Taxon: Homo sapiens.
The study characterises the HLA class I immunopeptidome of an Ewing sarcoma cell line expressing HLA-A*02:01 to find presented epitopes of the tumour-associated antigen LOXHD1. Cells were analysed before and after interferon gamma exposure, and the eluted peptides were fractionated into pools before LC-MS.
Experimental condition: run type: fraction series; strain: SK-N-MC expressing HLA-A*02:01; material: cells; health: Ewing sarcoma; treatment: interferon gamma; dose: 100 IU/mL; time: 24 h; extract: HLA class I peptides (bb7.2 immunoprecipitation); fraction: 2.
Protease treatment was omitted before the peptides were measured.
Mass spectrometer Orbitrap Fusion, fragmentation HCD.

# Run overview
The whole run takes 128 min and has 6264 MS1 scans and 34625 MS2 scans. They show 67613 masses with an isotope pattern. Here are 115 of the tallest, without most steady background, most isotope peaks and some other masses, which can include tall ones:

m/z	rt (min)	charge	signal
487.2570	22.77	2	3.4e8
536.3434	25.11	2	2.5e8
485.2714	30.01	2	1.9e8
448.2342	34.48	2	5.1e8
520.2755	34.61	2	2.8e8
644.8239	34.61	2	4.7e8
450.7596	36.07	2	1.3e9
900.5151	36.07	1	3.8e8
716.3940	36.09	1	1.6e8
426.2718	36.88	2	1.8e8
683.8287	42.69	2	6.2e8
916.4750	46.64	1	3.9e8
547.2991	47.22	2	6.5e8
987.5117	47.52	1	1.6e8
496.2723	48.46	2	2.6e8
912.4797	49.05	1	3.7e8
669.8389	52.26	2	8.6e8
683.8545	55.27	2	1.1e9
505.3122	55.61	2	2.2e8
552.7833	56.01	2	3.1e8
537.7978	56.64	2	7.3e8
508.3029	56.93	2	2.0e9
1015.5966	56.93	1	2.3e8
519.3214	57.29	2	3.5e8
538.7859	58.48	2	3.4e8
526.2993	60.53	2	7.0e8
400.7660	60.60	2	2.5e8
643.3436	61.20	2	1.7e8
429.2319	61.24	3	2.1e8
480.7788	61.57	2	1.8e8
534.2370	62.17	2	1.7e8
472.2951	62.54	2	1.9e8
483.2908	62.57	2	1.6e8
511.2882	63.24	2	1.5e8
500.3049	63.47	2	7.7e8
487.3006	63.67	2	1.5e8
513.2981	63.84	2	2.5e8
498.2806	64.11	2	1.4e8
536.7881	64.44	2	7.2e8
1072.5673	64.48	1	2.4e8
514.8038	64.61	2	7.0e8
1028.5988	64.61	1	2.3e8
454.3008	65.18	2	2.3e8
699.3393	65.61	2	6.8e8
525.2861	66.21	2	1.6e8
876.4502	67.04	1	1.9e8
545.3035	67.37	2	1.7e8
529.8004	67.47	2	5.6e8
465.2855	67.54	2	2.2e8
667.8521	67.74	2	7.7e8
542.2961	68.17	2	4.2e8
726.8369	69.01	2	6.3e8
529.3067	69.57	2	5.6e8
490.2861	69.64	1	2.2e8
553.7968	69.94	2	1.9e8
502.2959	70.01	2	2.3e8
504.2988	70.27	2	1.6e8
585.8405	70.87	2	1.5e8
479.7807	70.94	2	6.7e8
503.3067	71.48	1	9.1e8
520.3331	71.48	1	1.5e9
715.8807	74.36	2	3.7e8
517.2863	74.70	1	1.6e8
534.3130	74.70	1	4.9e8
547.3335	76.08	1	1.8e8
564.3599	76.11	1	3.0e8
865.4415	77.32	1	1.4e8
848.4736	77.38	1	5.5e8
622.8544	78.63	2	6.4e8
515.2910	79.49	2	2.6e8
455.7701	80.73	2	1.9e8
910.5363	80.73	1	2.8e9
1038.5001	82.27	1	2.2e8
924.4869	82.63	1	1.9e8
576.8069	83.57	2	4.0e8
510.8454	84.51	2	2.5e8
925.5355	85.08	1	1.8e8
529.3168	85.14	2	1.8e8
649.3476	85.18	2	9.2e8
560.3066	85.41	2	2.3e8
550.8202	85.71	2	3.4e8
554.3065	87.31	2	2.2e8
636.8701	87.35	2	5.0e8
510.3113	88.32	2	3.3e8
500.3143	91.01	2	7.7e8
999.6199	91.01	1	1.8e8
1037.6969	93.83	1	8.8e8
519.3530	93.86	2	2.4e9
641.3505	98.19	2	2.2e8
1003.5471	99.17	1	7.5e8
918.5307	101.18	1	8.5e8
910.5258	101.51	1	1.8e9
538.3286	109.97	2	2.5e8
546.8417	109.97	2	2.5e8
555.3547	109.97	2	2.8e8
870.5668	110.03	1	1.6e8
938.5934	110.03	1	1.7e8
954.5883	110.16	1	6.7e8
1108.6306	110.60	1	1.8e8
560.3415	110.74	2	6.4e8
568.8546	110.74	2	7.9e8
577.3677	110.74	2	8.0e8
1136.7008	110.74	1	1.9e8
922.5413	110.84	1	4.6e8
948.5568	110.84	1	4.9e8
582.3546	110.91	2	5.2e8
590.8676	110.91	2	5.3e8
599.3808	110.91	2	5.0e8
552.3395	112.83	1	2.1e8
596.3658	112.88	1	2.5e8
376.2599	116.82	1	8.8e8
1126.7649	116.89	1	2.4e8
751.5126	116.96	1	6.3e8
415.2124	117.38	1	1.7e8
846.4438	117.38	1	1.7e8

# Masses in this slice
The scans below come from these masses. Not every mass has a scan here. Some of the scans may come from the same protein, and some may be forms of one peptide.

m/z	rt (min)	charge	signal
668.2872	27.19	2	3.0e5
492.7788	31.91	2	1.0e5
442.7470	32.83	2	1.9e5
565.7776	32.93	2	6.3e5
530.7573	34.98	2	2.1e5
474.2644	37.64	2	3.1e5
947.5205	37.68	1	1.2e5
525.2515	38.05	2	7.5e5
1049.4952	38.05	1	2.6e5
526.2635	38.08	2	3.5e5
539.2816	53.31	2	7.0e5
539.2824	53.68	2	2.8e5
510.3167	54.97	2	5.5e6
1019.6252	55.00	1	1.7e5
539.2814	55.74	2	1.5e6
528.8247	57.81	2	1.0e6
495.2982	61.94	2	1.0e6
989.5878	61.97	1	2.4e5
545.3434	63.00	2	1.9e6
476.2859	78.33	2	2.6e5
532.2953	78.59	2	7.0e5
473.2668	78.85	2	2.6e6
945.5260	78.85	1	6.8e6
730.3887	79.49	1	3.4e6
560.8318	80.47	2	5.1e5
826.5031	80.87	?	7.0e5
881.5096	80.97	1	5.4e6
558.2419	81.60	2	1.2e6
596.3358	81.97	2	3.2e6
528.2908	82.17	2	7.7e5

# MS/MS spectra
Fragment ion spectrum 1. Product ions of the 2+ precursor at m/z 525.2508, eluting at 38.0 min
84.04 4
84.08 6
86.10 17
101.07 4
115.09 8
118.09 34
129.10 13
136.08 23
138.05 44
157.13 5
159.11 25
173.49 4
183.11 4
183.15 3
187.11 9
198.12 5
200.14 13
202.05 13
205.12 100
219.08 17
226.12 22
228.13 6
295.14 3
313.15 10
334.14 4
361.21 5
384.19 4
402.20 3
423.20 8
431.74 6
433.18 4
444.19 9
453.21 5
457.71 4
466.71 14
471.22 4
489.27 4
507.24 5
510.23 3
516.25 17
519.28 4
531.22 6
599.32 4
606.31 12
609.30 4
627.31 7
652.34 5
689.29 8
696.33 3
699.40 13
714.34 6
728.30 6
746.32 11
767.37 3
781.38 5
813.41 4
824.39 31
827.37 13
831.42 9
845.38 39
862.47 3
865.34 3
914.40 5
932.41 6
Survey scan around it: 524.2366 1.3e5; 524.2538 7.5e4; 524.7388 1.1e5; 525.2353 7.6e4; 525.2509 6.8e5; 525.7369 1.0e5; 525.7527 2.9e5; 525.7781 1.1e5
Assignment: AM[Oxidation]PQSGTGVSV
Probability correct: 99%
Annotated peaks:
imm. Q-NH3	84.04
imm. Q	101.07
y1	118.09
y2-H2O	187.11
PQ-CO internal	198.12
y2	205.12
b2	219.08
PQ internal	226.12
PQS-H2O internal	295.14
PQS internal	313.15
y4	361.21
b4	444.19
PQSGT internal	471.22
precursor-H2O++	516.25
y6	519.28
b5	531.22
y7	606.31
b7	689.29
b8-H2O	728.30
b8	746.32
b9-CH4SO	781.38
y9-H2O	813.41
b9-H2O	827.37
y9	831.42
b9	845.38
b10-H2O	914.40
b10	932.41

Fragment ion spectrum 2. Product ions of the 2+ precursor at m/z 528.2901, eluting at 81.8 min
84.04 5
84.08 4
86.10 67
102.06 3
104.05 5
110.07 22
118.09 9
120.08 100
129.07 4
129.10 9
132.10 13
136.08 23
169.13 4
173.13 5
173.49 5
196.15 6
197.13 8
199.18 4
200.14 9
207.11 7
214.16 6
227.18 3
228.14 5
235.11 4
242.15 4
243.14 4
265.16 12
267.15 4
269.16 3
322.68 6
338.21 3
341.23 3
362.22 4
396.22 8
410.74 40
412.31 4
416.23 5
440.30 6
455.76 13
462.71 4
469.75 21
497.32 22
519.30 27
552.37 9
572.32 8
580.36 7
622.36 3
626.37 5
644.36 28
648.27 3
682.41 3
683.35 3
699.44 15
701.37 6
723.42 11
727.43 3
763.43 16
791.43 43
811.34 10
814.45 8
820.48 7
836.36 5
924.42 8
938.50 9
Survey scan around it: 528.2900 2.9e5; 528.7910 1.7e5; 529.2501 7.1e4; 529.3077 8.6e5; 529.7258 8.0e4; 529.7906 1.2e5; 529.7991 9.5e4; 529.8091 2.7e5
Assignment: RIAVGM[Oxidation]FFV
Probability correct: 99%
Annotated peaks:
imm. L/I	86.10
imm. M	104.05
y1	118.09
imm. F	120.08
AVG internal	228.14
y2	265.16
b6++	322.68
b3	341.23
b7++	396.22
a4	412.31
b4	440.30
b8++	469.75
b5	497.32
b6-CH4SO	580.36
b6	644.36
b7-CH4SO	727.43
a7	763.43
b7	791.43
b8	938.50

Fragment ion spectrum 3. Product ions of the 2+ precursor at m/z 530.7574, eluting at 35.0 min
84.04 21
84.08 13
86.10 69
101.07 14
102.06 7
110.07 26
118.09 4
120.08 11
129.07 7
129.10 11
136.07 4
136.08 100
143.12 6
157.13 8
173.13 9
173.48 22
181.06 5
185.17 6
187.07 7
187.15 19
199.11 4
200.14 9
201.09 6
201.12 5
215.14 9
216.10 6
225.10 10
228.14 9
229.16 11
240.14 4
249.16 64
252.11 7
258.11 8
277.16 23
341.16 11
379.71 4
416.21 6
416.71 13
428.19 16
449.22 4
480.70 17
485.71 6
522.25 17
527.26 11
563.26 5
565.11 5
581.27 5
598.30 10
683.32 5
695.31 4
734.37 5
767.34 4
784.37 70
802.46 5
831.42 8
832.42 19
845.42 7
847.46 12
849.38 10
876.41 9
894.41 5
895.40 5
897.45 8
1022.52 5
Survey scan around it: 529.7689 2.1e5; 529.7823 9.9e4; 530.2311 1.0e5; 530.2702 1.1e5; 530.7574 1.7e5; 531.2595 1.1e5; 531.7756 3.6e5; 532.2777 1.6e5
Assignment: YLGEAVSHNA
Probability correct: 99%
Annotated peaks:
imm. E-H2O	84.04
imm. L/I	86.10
imm. E	102.06
imm. H	110.07
imm. Y	136.08
y2-NH3	187.07
EA internal	201.09
SH internal	225.10
a2	249.16
HN internal	252.11
GEA internal	258.11
b2	277.16
y3	341.16
y4	428.19
precursor-NH3++	522.25
y5	527.26
y6-NH3	581.27
y6	598.30
y8-NH3	767.34
y8	784.37
y9	897.45

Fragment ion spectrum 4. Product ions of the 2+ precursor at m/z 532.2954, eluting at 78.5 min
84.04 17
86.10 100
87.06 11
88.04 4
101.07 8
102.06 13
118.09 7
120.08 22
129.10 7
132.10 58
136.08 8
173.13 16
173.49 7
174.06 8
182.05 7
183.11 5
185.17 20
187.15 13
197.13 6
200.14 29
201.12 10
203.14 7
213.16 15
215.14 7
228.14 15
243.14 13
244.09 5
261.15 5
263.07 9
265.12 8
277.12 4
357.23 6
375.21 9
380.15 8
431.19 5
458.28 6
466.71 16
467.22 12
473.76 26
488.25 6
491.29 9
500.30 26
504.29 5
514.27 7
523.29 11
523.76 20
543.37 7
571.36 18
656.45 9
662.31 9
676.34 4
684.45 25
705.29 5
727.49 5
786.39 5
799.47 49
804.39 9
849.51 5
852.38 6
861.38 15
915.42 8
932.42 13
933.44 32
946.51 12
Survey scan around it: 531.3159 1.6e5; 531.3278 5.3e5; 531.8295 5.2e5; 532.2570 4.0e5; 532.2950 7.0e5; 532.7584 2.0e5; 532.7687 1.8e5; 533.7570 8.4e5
Assignment: SLRTILDM[Oxidation]V
Probability correct: 99%
Annotated peaks:
imm. L/I	86.10
imm. D	88.04
y1	118.09
a2	173.13
b2-H2O	183.11
b2	201.12
y2	265.12
b3	357.23
y3	380.15
b4	458.28
b8++	473.76
precursor-CH4SO++	500.30
precursor-H2O++	523.29
a5	543.37
b5	571.36
a6	656.45
b6	684.45
b7	799.47
b8	946.51

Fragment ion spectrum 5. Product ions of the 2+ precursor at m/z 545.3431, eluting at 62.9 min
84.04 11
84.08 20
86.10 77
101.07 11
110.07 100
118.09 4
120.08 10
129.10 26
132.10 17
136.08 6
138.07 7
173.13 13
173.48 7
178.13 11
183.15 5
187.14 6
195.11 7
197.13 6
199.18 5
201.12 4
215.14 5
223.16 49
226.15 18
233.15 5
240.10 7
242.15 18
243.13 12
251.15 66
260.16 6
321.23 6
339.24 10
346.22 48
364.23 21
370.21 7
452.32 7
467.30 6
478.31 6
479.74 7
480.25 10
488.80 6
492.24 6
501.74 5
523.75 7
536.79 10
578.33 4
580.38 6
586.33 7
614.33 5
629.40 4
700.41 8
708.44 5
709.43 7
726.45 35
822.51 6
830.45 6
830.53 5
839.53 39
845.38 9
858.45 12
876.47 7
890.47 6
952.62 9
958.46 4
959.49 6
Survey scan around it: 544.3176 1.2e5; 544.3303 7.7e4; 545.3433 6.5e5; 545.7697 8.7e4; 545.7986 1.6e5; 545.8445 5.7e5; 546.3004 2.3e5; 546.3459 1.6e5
Assignment: HLLPKLQQL
Probability correct: 99%
Annotated peaks:
imm. Q-NH3	84.04
imm. K-NH3	84.08
imm. L/I	86.10
imm. Q	101.07
imm. H	110.07
y1	132.10
a2	223.16
PK internal	226.15
y2-H2O	242.15
y2-NH3	243.13
b2	251.15
y2	260.16
LPK internal	339.24
b3-H2O	346.22
b3	364.23
y3-H2O	370.21
LLPK internal	452.32
PKLQ internal	467.30
y5	629.40
y6-NH3	709.43
y6	726.45
y7-NH3	822.51
b7	830.53
y7	839.53
y8	952.62

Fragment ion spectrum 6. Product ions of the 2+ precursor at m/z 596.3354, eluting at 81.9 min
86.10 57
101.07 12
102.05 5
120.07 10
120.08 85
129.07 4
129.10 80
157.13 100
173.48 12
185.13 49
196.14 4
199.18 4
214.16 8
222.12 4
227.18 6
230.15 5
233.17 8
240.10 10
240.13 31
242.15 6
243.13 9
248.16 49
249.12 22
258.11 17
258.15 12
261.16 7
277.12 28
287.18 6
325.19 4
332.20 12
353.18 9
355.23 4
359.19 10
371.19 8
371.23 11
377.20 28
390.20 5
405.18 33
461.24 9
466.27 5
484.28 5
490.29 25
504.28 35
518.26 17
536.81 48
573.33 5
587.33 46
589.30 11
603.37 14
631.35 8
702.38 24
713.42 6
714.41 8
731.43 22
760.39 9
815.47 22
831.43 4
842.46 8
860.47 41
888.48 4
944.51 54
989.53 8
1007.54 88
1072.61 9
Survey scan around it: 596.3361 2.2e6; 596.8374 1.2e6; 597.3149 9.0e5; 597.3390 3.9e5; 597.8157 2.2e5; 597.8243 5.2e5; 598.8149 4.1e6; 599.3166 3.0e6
Assignment: ALFEQILEKT
Probability correct: 99%
Annotated peaks:
imm. L/I	86.10
imm. Q	101.07
y1-H2O	102.05
y1	120.07
imm. F	120.08
a2	157.13
b2	185.13
IL-CO internal	199.18
QI-CO internal	214.16
IL internal	227.18
y2-H2O	230.15
LF-CO internal	233.17
EQ-H2O internal	240.10
EK-H2O internal	240.13
QI internal	242.15
LE internal	243.13
y2	248.16
FE-CO internal	249.12
EQ internal	258.11
EK internal	258.15
LF internal	261.16
FE internal	277.12
b3	332.20
EQI-H2O internal	353.18
QIL internal	355.23
y3-H2O	359.19
EQI internal	371.19
LEK internal	371.23
y3	377.20
LFE internal	390.20
FEQ internal	405.18
b4	461.24
EQIL internal	484.28
y4	490.29
y8++	504.28
LFEQ internal	518.26
b9++	536.81
precursor-H2O++	587.33
b5	589.30
y5	603.37
b6	702.38
y6-H2O	713.42
y6-NH3	714.41
y6	731.43
b7	815.47
y7-H2O	842.46
y7	860.47
b8	944.51
y8-H2O	989.53
y8	1007.54
b9	1072.61

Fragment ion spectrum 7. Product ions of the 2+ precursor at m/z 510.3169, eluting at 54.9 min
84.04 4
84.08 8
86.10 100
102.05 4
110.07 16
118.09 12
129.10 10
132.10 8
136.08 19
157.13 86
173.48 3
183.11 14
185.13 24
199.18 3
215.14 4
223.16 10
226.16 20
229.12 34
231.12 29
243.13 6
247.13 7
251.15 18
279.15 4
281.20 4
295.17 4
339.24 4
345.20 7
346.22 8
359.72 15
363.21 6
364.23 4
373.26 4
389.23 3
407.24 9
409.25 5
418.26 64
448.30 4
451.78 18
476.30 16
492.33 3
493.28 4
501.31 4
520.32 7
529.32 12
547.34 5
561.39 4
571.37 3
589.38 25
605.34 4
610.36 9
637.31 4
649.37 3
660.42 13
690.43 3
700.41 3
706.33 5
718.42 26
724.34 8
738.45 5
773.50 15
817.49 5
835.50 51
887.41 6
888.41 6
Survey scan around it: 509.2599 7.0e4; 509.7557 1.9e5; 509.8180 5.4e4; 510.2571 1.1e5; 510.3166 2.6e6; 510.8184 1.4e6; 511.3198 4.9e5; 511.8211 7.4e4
Assignment: ALPKHLLEV
Probability correct: 99%
Annotated peaks:
imm. E-H2O	84.04
imm. K-NH3	84.08
imm. L/I	86.10
imm. E	102.05
imm. H	110.07
y1	118.09
a2	157.13
b2	185.13
LE-CO internal	215.14
HL-CO internal	223.16
PK internal	226.16
y2-H2O	229.12
LE internal	243.13
y2	247.13
HL internal	251.15
LPK internal	339.24
PKH internal	363.21
HLL internal	364.23
y7-H2O++	409.25
y7++	418.26
b8++	451.78
LPKH internal	476.30
KHLL internal	492.33
HLLE internal	493.28
precursor-H2O++	501.31
b5-H2O	529.32
b5	547.34
PKHLL internal	589.38
y5	610.36
b6	660.42
PKHLLE internal	718.42
y6	738.45
b7	773.50
y7-H2O	817.49
y7	835.50

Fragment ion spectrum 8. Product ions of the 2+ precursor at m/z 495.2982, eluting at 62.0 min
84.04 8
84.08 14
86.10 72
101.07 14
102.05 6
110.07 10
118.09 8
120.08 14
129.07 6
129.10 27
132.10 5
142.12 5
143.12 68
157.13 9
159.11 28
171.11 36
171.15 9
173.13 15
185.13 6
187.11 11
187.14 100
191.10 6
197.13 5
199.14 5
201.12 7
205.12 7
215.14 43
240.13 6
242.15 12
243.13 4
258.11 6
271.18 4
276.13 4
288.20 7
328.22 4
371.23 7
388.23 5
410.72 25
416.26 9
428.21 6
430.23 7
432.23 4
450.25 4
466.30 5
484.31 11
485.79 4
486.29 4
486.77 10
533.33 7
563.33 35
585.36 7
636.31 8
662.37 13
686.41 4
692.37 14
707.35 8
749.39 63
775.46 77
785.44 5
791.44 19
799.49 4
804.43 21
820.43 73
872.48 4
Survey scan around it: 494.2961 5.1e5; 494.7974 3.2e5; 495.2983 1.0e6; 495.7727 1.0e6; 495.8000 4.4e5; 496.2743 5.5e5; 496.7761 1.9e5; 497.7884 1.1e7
Assignment: TILEKLTTA
Probability correct: 99%
Annotated peaks:
imm. E-H2O	84.04
imm. K-NH3	84.08
imm. L/I	86.10
imm. E	102.05
a2	187.14
y2	191.10
b2-H2O	197.13
b2	215.14
b3	328.22
LEK internal	371.23
y7++	388.23
ILEK internal	484.31
precursor-H2O++	486.29
y5	533.33
b5	585.36
y6	662.37
y7	775.46
b7	799.49
Another precursor seems to contribute: GLAGEFQRL, 2+, precursor 495.77. Ions: y1 132.10, b2 171.11, b3 242.15, y2 288.20, y3 416.26, b5 428.21, y4 563.33, y5 692.37, y6 749.39, y7 820.43

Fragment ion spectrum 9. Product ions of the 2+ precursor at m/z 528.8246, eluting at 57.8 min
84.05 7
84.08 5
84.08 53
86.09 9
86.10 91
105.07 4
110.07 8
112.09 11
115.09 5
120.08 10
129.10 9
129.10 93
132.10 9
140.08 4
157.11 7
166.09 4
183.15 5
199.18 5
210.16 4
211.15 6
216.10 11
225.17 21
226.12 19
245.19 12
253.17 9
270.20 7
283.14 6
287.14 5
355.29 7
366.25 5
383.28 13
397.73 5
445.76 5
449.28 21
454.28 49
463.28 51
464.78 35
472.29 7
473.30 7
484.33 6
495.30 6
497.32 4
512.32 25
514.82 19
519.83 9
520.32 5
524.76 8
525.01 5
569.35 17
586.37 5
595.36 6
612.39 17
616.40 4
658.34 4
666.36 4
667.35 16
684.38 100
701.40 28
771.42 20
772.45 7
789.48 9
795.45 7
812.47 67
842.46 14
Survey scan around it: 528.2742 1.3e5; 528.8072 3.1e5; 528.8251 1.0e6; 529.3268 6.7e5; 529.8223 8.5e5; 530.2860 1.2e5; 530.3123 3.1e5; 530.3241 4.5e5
Assignment: RLLEGDKLL
Probability correct: 99%
Annotated peaks:
imm. E-H2O	84.05
imm. K-NH3	84.08
imm. L/I	86.10
imm. R-NH3	112.09
y1	132.10
y2	245.19
b2-NH3	253.17
b2	270.20
a3	355.29
b3-NH3	366.25
b3	383.28
b7-H2O++	397.73
b8-H2O++	454.28
b8++	463.28
a4	484.33
b4-NH3	495.30
b4	512.32
precursor-H2O++	519.83
precursor-NH3++	520.32
b5	569.35
b6-H2O	666.36
b6-NH3	667.35
b6	684.38
b7-NH3	795.45
b7	812.47

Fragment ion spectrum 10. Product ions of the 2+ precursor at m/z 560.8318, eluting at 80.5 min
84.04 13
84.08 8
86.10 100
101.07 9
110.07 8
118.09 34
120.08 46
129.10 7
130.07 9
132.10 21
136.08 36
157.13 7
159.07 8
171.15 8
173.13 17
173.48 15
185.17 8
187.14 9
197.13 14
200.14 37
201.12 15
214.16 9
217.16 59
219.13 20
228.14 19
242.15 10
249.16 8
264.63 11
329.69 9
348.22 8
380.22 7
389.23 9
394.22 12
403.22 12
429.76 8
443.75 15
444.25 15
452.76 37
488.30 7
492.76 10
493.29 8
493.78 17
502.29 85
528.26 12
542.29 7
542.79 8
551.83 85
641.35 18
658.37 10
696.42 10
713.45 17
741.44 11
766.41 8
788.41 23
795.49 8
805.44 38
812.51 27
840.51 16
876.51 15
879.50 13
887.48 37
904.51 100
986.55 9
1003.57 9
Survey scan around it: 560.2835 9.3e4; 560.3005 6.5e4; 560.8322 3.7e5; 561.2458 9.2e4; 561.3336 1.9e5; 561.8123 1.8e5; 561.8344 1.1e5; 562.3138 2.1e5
Assignment: QLM[Oxidation]RLFVVV
Probability correct: 99%
Annotated peaks:
imm. Q-NH3	84.04
imm. L/I	86.10
a1	101.07
y1	118.09
imm. F	120.08
a2	214.16
y2	217.16
b2	242.15
b4-NH3++	264.63
b5++	329.69
b6-H2O++	394.22
b6++	403.22
b7-H2O++	443.75
b7-NH3++	444.25
b7++	452.76
b8-H2O++	493.29
b8-NH3++	493.78
b8++	502.29
b4-NH3	528.26
precursor-H2O++	551.83
b5-NH3	641.35
b5	658.37
b6-CH4SO	741.44
b6-NH3	788.41
b6	805.44
b7-CH4SO	840.51
a7	876.51
b7-NH3	887.48
b7	904.51
b8-NH3	986.55
b8	1003.57

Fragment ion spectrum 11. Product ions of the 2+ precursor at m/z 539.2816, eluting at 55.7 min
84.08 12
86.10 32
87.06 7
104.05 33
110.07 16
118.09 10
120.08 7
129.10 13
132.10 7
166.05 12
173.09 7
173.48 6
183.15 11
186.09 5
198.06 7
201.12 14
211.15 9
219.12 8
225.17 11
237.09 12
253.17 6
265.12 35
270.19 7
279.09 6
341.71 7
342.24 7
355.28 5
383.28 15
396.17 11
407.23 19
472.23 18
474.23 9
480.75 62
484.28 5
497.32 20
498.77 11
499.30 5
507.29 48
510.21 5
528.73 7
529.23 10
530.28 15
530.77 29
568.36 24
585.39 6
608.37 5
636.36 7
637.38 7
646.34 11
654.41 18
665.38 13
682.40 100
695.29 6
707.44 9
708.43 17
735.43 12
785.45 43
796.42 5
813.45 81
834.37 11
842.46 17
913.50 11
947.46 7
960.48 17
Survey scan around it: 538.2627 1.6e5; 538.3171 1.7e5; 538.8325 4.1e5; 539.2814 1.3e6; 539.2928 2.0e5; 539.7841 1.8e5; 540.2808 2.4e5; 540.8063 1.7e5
Assignment: RLINANMM[Oxidation]V
Probability correct: 99%
Annotated peaks:
imm. L/I	86.10
imm. N	87.06
imm. M	104.05
y1	118.09
NA internal	186.09
y2-CH4SO	201.12
b2-NH3	253.17
y2	265.12
b2	270.19
MM[Oxidation] internal	279.09
b6++	341.71
a3	355.28
b3	383.28
y3	396.17
b7++	407.23
b8-NH3++	472.23
b8++	480.75
b4	497.32
precursor-CH4SO++	507.29
y4	510.21
precursor-H2O++	530.28
precursor-NH3++	530.77
b5	568.36
a6	654.41
b6-NH3	665.38
b6	682.40
y6	695.29
a7	785.45
b7-NH3	796.42
b7	813.45
b8	960.48

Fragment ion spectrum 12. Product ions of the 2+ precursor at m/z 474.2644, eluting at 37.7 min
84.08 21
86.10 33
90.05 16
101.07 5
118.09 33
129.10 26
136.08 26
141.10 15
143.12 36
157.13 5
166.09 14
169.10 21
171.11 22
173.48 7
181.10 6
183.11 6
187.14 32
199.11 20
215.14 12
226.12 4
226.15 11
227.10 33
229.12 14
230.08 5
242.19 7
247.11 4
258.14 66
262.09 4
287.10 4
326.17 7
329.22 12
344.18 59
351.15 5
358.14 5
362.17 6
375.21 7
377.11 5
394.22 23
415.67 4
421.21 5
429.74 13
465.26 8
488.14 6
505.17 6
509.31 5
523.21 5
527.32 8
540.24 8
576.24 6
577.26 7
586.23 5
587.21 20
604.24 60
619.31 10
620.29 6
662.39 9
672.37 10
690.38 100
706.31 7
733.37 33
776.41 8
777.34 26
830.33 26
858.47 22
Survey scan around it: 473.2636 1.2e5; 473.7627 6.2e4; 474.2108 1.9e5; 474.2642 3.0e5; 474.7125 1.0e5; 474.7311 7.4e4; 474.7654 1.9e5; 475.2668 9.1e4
Assignment: KLSPTYPAA
Probability correct: 99%
Annotated peaks:
imm. K-NH3	84.08
imm. L/I	86.10
y1	90.05
imm. Y	136.08
b2	242.19
y3	258.14
b3	329.22
PTY internal	362.17
b7++	394.22
y4	421.21
b8++	429.74
precursor-H2O++	465.26
b5-H2O	509.31
b5	527.32
y6	619.31
a6	662.39
b6-H2O	672.37
b6	690.38
b8	858.47
Another precursor seems to contribute: GLAEDSPKM, 2+, precursor 474.23. Ions: b2 171.11, y3 375.21, y5 577.26, y6 706.31, y7 777.34

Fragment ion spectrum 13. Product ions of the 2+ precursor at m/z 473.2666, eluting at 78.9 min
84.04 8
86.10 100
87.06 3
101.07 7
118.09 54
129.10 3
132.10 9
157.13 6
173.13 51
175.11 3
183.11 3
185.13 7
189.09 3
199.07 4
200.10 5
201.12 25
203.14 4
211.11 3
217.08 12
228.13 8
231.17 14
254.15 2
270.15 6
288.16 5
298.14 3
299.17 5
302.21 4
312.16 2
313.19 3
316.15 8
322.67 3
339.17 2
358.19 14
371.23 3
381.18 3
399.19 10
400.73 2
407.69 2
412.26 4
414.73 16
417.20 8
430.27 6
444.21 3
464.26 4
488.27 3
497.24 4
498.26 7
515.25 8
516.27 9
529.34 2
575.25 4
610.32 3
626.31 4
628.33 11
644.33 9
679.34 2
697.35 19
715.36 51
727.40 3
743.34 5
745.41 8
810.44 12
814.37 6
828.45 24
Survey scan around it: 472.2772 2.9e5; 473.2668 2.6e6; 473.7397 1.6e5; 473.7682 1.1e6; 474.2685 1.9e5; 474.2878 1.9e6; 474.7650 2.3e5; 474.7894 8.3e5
Assignment: SLSEVQALV
Probability correct: 99%
Annotated peaks:
imm. E-H2O	84.04
imm. L/I	86.10
imm. Q	101.07
y1	118.09
AL-CO internal	157.13
a2	173.13
b2-H2O	183.11
AL internal	185.13
SE-CO internal	189.09
SE-H2O internal	199.07
QA internal	200.10
b2	201.12
SE internal	217.08
VQ internal	228.13
y2	231.17
b3-H2O	270.15
b3	288.16
SEV-H2O internal	298.14
VQA internal	299.17
y3	302.21
QAL internal	313.19
SEV internal	316.15
b4-H2O	399.19
y4-H2O	412.26
b4	417.20
y4	430.27
SEVQ internal	444.21
precursor-H2O++	464.26
a5	488.27
b5-H2O	498.26
b5	516.27
y5	529.34
b6-H2O	626.31
b6	644.33
b7-H2O	697.35
b7	715.36
y7-H2O	727.40
y7	745.41
b8-H2O	810.44
b8	828.45

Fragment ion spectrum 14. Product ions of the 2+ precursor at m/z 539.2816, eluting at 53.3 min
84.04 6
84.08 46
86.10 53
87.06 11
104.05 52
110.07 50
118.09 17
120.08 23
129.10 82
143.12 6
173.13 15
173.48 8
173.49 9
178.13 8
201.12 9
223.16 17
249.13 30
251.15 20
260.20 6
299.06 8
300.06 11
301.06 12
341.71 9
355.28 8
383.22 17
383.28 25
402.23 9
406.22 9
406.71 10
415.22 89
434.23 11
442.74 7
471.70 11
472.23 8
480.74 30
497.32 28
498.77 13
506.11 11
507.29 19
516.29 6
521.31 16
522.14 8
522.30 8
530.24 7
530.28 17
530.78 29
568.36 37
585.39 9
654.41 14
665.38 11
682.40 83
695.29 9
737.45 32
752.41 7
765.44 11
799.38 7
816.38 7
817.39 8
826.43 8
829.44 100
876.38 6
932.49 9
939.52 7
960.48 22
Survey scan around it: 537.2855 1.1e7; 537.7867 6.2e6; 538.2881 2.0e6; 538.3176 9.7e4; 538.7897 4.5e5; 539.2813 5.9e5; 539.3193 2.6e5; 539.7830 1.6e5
The same precursor as scan 11, but 2 min earlier. A modification may sit on another residue here, which would move the fragments between the two sites. Shared peaks include scan 11's b4, b5, b6, b6++, b8, b8++, y1 and y6.
Assignment: RLINANM[Oxidation]MV
Probability correct: 99%
Annotated peaks:
imm. L/I	86.10
imm. N	87.06
imm. M	104.05
y1	118.09
y2	249.13
b6++	341.71
a3	355.28
b3	383.28
b7-H2O++	406.22
b7-NH3++	406.71
b7++	415.22
b8-NH3++	472.23
b8++	480.74
b4	497.32
precursor-CH4SO++	507.29
precursor-H2O++	530.28
precursor-NH3++	530.78
b5	568.36
a6	654.41
b6-NH3	665.38
b6	682.40
y6	695.29
b7-CH4SO	765.44
b7	829.44
a8	932.49
b8	960.48

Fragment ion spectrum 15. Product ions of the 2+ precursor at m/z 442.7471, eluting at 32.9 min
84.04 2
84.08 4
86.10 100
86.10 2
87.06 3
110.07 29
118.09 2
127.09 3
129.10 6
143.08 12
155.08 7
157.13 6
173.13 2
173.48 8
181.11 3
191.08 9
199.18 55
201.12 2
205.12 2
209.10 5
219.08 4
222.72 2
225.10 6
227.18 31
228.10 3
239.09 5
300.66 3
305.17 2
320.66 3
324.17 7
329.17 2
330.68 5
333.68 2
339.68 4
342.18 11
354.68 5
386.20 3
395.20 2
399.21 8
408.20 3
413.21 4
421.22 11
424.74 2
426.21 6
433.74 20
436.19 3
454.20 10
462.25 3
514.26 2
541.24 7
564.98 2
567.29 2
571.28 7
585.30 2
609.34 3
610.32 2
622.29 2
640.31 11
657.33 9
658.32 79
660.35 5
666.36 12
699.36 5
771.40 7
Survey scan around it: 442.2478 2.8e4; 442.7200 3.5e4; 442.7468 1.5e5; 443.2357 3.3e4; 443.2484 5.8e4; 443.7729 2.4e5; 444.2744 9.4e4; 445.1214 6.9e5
Assignment: LLSGTAHSV
Probability correct: 99%
Annotated peaks:
imm. L/I	86.10
imm. H	110.07
y1	118.09
LS-CO internal	173.13
AH-CO internal	181.11
a2	199.18
LS internal	201.12
y2	205.12
AH internal	209.10
HS internal	225.10
b2	227.18
y7-H2O++	320.66
y3-H2O	324.17
y3	342.18
y8++	386.20
y4-H2O	395.20
y4	413.21
precursor-H2O++	433.74
y5	514.26
y6	571.28
y7-H2O	640.31
y7	658.32
y8	771.40

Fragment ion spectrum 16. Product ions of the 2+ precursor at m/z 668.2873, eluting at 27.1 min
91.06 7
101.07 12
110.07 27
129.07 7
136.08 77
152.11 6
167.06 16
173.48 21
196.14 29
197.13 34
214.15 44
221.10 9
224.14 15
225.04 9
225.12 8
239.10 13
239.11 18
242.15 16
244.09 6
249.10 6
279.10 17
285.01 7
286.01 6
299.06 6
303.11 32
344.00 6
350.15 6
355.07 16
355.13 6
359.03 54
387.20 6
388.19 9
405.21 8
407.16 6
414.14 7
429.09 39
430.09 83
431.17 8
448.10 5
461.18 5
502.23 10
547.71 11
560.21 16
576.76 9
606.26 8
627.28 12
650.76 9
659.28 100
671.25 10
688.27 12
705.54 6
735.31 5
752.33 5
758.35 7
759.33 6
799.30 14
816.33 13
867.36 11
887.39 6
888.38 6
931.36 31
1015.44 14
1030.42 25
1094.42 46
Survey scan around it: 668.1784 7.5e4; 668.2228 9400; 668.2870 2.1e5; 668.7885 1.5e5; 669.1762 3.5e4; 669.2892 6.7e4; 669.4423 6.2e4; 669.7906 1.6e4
Assignment: QLYDQQEQHM[Oxidation]
Probability correct: 99%
Annotated peaks:
a1	101.07
imm. H	110.07
imm. Y	136.08
a2	214.15
b2-H2O	224.14
b2-NH3	225.12
y2-CH4SO	239.11
b2	242.15
DQ internal	244.09
YD internal	279.10
y2	303.11
b3-H2O	387.20
b3-NH3	388.19
b3	405.21
YDQ internal	407.16
y3-NH3	414.14
y3	431.17
b4-H2O	502.23
y8++	547.71
y4	560.21
b9-H2O++	576.76
precursor-H2O++	659.28
y5-NH3	671.25
y5	688.27
y6-CH4SO	752.33
b6-H2O	758.35
b6-NH3	759.33
y6-NH3	799.30
y6	816.33
y7-CH4SO	867.36
b7-H2O	887.39
b7-NH3	888.38
y7	931.36
b8-H2O	1015.44
y8-CH4SO	1030.42
y8	1094.42

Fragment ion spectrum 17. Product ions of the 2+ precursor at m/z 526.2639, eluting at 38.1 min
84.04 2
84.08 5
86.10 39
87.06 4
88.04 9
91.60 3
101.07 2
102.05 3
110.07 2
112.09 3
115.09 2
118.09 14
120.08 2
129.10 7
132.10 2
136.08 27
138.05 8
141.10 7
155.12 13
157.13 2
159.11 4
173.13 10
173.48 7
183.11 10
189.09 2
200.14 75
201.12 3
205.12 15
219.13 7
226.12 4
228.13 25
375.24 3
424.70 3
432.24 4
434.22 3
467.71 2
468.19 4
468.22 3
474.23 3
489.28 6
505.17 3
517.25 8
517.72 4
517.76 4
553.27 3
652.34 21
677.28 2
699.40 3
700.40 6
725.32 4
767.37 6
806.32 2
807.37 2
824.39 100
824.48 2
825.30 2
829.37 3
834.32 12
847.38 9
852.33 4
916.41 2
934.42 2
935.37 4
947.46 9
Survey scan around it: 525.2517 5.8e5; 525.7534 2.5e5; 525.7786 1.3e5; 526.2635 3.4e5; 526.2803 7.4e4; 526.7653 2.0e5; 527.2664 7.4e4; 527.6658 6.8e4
Assignment: NIGDYNRTV
Probability correct: 99%
Annotated peaks:
imm. L/I	86.10
a1	87.06
imm. D	88.04
imm. R-NH3	112.09
y1	118.09
imm. Y	136.08
a2	200.14
y2-H2O	201.12
y2	219.13
b2	228.13
y3	375.24
YNR internal	434.22
y4	489.28
y5	652.34
b6	677.28
y6	767.37
y7	824.39

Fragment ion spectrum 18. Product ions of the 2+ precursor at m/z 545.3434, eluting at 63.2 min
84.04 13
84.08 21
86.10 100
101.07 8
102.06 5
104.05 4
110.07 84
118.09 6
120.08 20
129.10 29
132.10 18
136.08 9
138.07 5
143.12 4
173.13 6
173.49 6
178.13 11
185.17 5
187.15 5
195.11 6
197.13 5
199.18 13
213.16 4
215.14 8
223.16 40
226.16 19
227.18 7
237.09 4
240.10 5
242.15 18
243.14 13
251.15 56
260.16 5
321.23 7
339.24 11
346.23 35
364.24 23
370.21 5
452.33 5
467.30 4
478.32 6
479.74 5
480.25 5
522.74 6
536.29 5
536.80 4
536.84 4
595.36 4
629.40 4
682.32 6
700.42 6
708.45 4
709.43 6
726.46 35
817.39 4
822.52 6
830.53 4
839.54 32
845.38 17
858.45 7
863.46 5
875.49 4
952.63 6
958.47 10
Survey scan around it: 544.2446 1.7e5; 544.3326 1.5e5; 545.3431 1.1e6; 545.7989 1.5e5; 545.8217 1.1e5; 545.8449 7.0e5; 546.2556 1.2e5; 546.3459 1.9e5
Same precursor as scan 5 and at about the same time. Shared peaks include scan 5's b3, b7, y1, y2, y5, y6, y7 and y8.
Assignment: HLLPKLQQL
Probability correct: 99%
Annotated peaks:
imm. Q-NH3	84.04
imm. K-NH3	84.08
imm. L/I	86.10
imm. Q	101.07
imm. H	110.07
y1	132.10
LL-CO internal	199.18
a2	223.16
PK internal	226.16
LL internal	227.18
y2-H2O	242.15
y2-NH3	243.14
b2	251.15
y2	260.16
LPK internal	339.24
b3-H2O	346.23
b3	364.24
y3-H2O	370.21
LLPK internal	452.33
PKLQ internal	467.30
precursor-NH3++	536.84
PKLQQ internal	595.36
y5	629.40
y6-NH3	709.43
y6	726.46
y7-NH3	822.52
b7	830.53
y7	839.54
y8	952.63

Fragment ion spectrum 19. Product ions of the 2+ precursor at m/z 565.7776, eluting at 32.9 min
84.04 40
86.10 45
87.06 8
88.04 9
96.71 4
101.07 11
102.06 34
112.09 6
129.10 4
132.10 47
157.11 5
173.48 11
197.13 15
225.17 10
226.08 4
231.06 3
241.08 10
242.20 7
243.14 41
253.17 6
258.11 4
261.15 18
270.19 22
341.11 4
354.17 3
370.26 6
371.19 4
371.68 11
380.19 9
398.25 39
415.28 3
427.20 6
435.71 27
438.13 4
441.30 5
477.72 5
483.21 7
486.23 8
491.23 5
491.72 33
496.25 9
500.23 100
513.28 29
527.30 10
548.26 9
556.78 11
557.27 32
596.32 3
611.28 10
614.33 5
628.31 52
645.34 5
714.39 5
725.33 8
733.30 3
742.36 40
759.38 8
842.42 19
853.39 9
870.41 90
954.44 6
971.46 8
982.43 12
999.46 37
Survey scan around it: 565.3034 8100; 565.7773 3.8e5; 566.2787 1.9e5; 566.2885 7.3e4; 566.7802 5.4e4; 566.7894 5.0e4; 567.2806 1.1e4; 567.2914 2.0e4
Assignment: RLQDDNQEL
Probability correct: 99%
Annotated peaks:
imm. E-H2O	84.04
imm. L/I	86.10
imm. N	87.06
imm. D	88.04
imm. Q	101.07
imm. E	102.06
imm. R-NH3	112.09
y1	132.10
DD internal	231.06
a2	242.20
y2-H2O	243.14
b2-NH3	253.17
QE internal	258.11
y2	261.15
b2	270.19
a3	370.26
y3-H2O	371.19
b6++	371.68
b3	398.25
b7-NH3++	427.20
b7++	435.71
b8-H2O++	491.23
b8-NH3++	491.72
b4-NH3	496.25
b8++	500.23
b4	513.28
precursor-H2O++	556.78
precursor-NH3++	557.27
b5-NH3	611.28
b5	628.31
b6-NH3	725.33
y6	733.30
b6	742.36
a7	842.42
b7-NH3	853.39
b7	870.41
a8	971.46
b8-NH3	982.43
b8	999.46

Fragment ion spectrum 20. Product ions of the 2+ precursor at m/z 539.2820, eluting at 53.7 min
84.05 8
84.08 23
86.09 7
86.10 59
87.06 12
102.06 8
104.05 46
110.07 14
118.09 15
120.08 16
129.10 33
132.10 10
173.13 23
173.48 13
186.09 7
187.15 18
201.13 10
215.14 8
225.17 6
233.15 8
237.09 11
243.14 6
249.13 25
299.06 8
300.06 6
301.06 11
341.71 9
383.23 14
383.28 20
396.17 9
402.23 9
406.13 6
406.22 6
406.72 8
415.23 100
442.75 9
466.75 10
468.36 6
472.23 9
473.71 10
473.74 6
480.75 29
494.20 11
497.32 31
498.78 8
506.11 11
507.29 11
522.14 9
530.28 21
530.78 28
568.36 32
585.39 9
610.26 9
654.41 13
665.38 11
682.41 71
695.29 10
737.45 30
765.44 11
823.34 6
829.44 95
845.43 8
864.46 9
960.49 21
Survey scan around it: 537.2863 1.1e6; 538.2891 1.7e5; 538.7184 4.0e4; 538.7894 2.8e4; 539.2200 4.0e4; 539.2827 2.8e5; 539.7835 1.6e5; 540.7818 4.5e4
Same precursor as scan 11, but 2 min earlier. A modification may sit on another residue here, which would move the fragments between the two sites. Shared peaks include scan 11's b5, b6, b6++, b8, b8++, y1, y3 and y6.
Assignment: RLINANM[Oxidation]MV
Probability correct: 99%
Annotated peaks:
imm. L/I	86.10
imm. N	87.06
imm. M	104.05
y1	118.09
NA internal	186.09
y2	249.13
b6++	341.71
b3	383.28
y3	396.17
b7-H2O++	406.22
b7-NH3++	406.72
b7++	415.23
b8-NH3++	472.23
b8++	480.75
b4	497.32
precursor-CH4SO++	507.29
precursor-H2O++	530.28
precursor-NH3++	530.78
b5	568.36
a6	654.41
b6-NH3	665.38
b6	682.41
y6	695.29
b7-CH4SO	765.44
b7	829.44
b8	960.49

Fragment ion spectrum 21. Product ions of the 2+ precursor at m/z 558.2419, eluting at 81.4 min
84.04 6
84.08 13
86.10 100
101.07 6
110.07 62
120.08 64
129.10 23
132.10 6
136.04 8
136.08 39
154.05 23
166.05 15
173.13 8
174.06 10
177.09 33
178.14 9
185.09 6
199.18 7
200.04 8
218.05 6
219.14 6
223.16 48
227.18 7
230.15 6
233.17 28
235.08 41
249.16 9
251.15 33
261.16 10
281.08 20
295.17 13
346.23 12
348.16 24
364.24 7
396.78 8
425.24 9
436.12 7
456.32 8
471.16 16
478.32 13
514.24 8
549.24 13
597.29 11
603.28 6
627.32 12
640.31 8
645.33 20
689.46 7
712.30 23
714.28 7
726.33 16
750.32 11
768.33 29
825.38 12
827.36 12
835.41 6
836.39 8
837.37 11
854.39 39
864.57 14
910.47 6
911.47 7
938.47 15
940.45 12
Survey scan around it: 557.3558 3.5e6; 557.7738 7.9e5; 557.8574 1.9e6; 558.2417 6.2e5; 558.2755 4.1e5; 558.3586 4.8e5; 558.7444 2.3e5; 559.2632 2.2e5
Assignment: no reliable match

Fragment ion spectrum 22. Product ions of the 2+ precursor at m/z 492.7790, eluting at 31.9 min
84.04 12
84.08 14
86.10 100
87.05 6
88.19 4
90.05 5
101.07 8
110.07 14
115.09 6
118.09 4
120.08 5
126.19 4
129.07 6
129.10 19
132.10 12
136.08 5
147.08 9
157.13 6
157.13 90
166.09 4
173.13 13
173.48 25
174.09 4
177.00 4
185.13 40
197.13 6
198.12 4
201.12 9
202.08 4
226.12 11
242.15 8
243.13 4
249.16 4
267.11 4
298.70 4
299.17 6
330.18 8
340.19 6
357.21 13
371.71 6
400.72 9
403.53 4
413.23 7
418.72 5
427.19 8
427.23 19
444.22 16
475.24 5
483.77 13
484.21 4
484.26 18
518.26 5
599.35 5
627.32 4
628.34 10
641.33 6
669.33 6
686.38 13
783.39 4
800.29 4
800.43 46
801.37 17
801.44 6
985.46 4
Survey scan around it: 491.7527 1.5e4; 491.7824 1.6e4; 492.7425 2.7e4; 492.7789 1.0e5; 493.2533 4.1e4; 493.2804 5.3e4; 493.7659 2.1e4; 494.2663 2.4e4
Assignment: ALNSKNPQL
Probability correct: 90%
Annotated peaks:
imm. Q-NH3	84.04
imm. K-NH3	84.08
imm. L/I	86.10
imm. N	87.05
imm. Q	101.07
y1	132.10
a2	157.13
NS-CO internal	174.09
b2	185.13
PQ-CO internal	198.12
NS internal	202.08
PQ internal	226.12
y2-H2O	242.15
y2-NH3	243.13
b3	299.17
NSK internal	330.18
y3-NH3	340.19
y3	357.21
y7++	400.72
b8-NH3++	418.72
b8++	427.23
NSKN internal	444.22
precursor-H2O++	483.77
precursor-NH3++	484.26
y5	599.35
b6	628.34
y6	686.38
y7	800.43

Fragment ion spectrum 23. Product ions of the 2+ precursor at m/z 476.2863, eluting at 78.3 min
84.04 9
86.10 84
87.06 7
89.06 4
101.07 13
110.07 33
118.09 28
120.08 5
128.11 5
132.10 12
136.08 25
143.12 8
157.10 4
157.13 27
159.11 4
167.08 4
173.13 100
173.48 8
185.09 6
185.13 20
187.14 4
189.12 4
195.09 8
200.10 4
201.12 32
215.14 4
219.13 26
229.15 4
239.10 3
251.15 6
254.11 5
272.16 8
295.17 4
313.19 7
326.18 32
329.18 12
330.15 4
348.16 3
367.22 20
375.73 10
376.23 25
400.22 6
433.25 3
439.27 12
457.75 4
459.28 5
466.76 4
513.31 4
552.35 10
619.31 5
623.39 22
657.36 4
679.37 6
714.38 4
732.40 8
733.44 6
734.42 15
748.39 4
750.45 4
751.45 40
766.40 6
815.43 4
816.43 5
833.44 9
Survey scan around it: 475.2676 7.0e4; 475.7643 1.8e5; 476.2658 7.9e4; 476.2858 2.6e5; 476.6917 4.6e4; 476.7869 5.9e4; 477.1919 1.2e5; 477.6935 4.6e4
Assignment: SIQALIHGL
Probability correct: 99%
Annotated peaks:
imm. Q-NH3	84.04
imm. L/I	86.10
imm. Q	101.07
imm. H	110.07
y1	132.10
a2	173.13
y2	189.12
HG internal	195.09
QA internal	200.10
b2	201.12
IH internal	251.15
IQA internal	313.19
y3	326.18
b3	329.18
y7++	376.23
b4	400.22
y4	439.27
b5	513.31
y5	552.35
y6	623.39
y7-NH3	734.42
y7	751.45
Another precursor seems to contribute: ALSPSYLTV, 2+, precursor 475.76. Ions: y1 118.09, b2 185.13, y2 219.13, b3 272.16, b6 619.31, y6 679.37, b7 732.40, y7 766.40, b8 833.44

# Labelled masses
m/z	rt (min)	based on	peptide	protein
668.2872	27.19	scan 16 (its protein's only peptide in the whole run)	QLYDQQEQHM[Oxidation]	MDM4 (rests on one peptide)
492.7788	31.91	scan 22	ALNSKNPQL	MYO9A
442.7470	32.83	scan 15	LLSGTAHSV	BTBD7
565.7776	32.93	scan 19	RLQDDNQEL	CCDC85C
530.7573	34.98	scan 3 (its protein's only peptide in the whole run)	YLGEAVSHNA	ROBO1 (rests on one peptide)
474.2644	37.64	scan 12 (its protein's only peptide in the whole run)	KLSPTYPAA	SMPD2 (rests on one peptide)
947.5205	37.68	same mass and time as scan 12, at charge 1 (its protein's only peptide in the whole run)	KLSPTYPAA	SMPD2 (rests on one peptide)
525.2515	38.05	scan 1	AM[Oxidation]PQSGTGVSV	PSMD14
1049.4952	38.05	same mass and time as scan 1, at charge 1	AM[Oxidation]PQSGTGVSV	PSMD14
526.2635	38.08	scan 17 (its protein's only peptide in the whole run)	NIGDYNRTV	TNRC6A (rests on one peptide)
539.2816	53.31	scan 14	RLINANM[Oxidation]MV	PSMD14
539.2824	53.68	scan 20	RLINANM[Oxidation]MV	PSMD14
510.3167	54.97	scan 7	ALPKHLLEV	MYO9A
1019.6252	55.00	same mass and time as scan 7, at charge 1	ALPKHLLEV	MYO9A
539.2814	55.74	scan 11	RLINANMM[Oxidation]V	PSMD14
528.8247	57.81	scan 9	RLLEGDKLL	CCDC85C
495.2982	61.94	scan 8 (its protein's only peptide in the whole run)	TILEKLTTA	NOL7 (rests on one peptide)
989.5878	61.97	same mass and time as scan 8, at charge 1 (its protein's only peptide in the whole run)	TILEKLTTA	NOL7 (rests on one peptide)
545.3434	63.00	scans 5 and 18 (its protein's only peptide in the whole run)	HLLPKLQQL	CEP72 (rests on one peptide)
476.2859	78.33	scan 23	SIQALIHGL	PSMD14
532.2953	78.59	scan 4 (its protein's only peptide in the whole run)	SLRTILDM[Oxidation]V	KDM4B (rests on one peptide)
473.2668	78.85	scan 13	SLSEVQALV	BTBD7
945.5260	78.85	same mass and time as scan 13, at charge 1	SLSEVQALV	BTBD7
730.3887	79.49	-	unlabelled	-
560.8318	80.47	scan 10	QLM[Oxidation]RLFVVV	SMG8
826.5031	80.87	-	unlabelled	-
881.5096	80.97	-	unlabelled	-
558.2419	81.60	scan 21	unlabelled	-
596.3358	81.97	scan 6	ALFEQILEKT	MYO9A
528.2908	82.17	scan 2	RIAVGM[Oxidation]FFV	SLC15A4

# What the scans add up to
- Scans 1, 11, 14, 20 and 23: 3 peptides of 26S proteasome non-ATPase regulatory subunit 14 (PSMD14, O00487). These scans cover residues 74-84, 161-169 and 188-196 of its 310 residues.
- Scans 6, 7 and 22: 3 peptides of Unconventional myosin-IXa (MYO9A, B2RTY4). These scans cover residues 851-859, 1686-1694 and 1927-1936 of its 2548 residues.
- Scans 9 and 19: 2 peptides of Coiled-coil domain-containing protein 85C (CCDC85C, A6NKD9). These scans cover residues 76-84 and 279-287 of its 419 residues.
- Scans 13 and 15: 2 peptides of BTB/POZ domain-containing protein 7 (BTBD7, Q9P203). These scans cover residues 350-358 and 486-494 of its 1132 residues.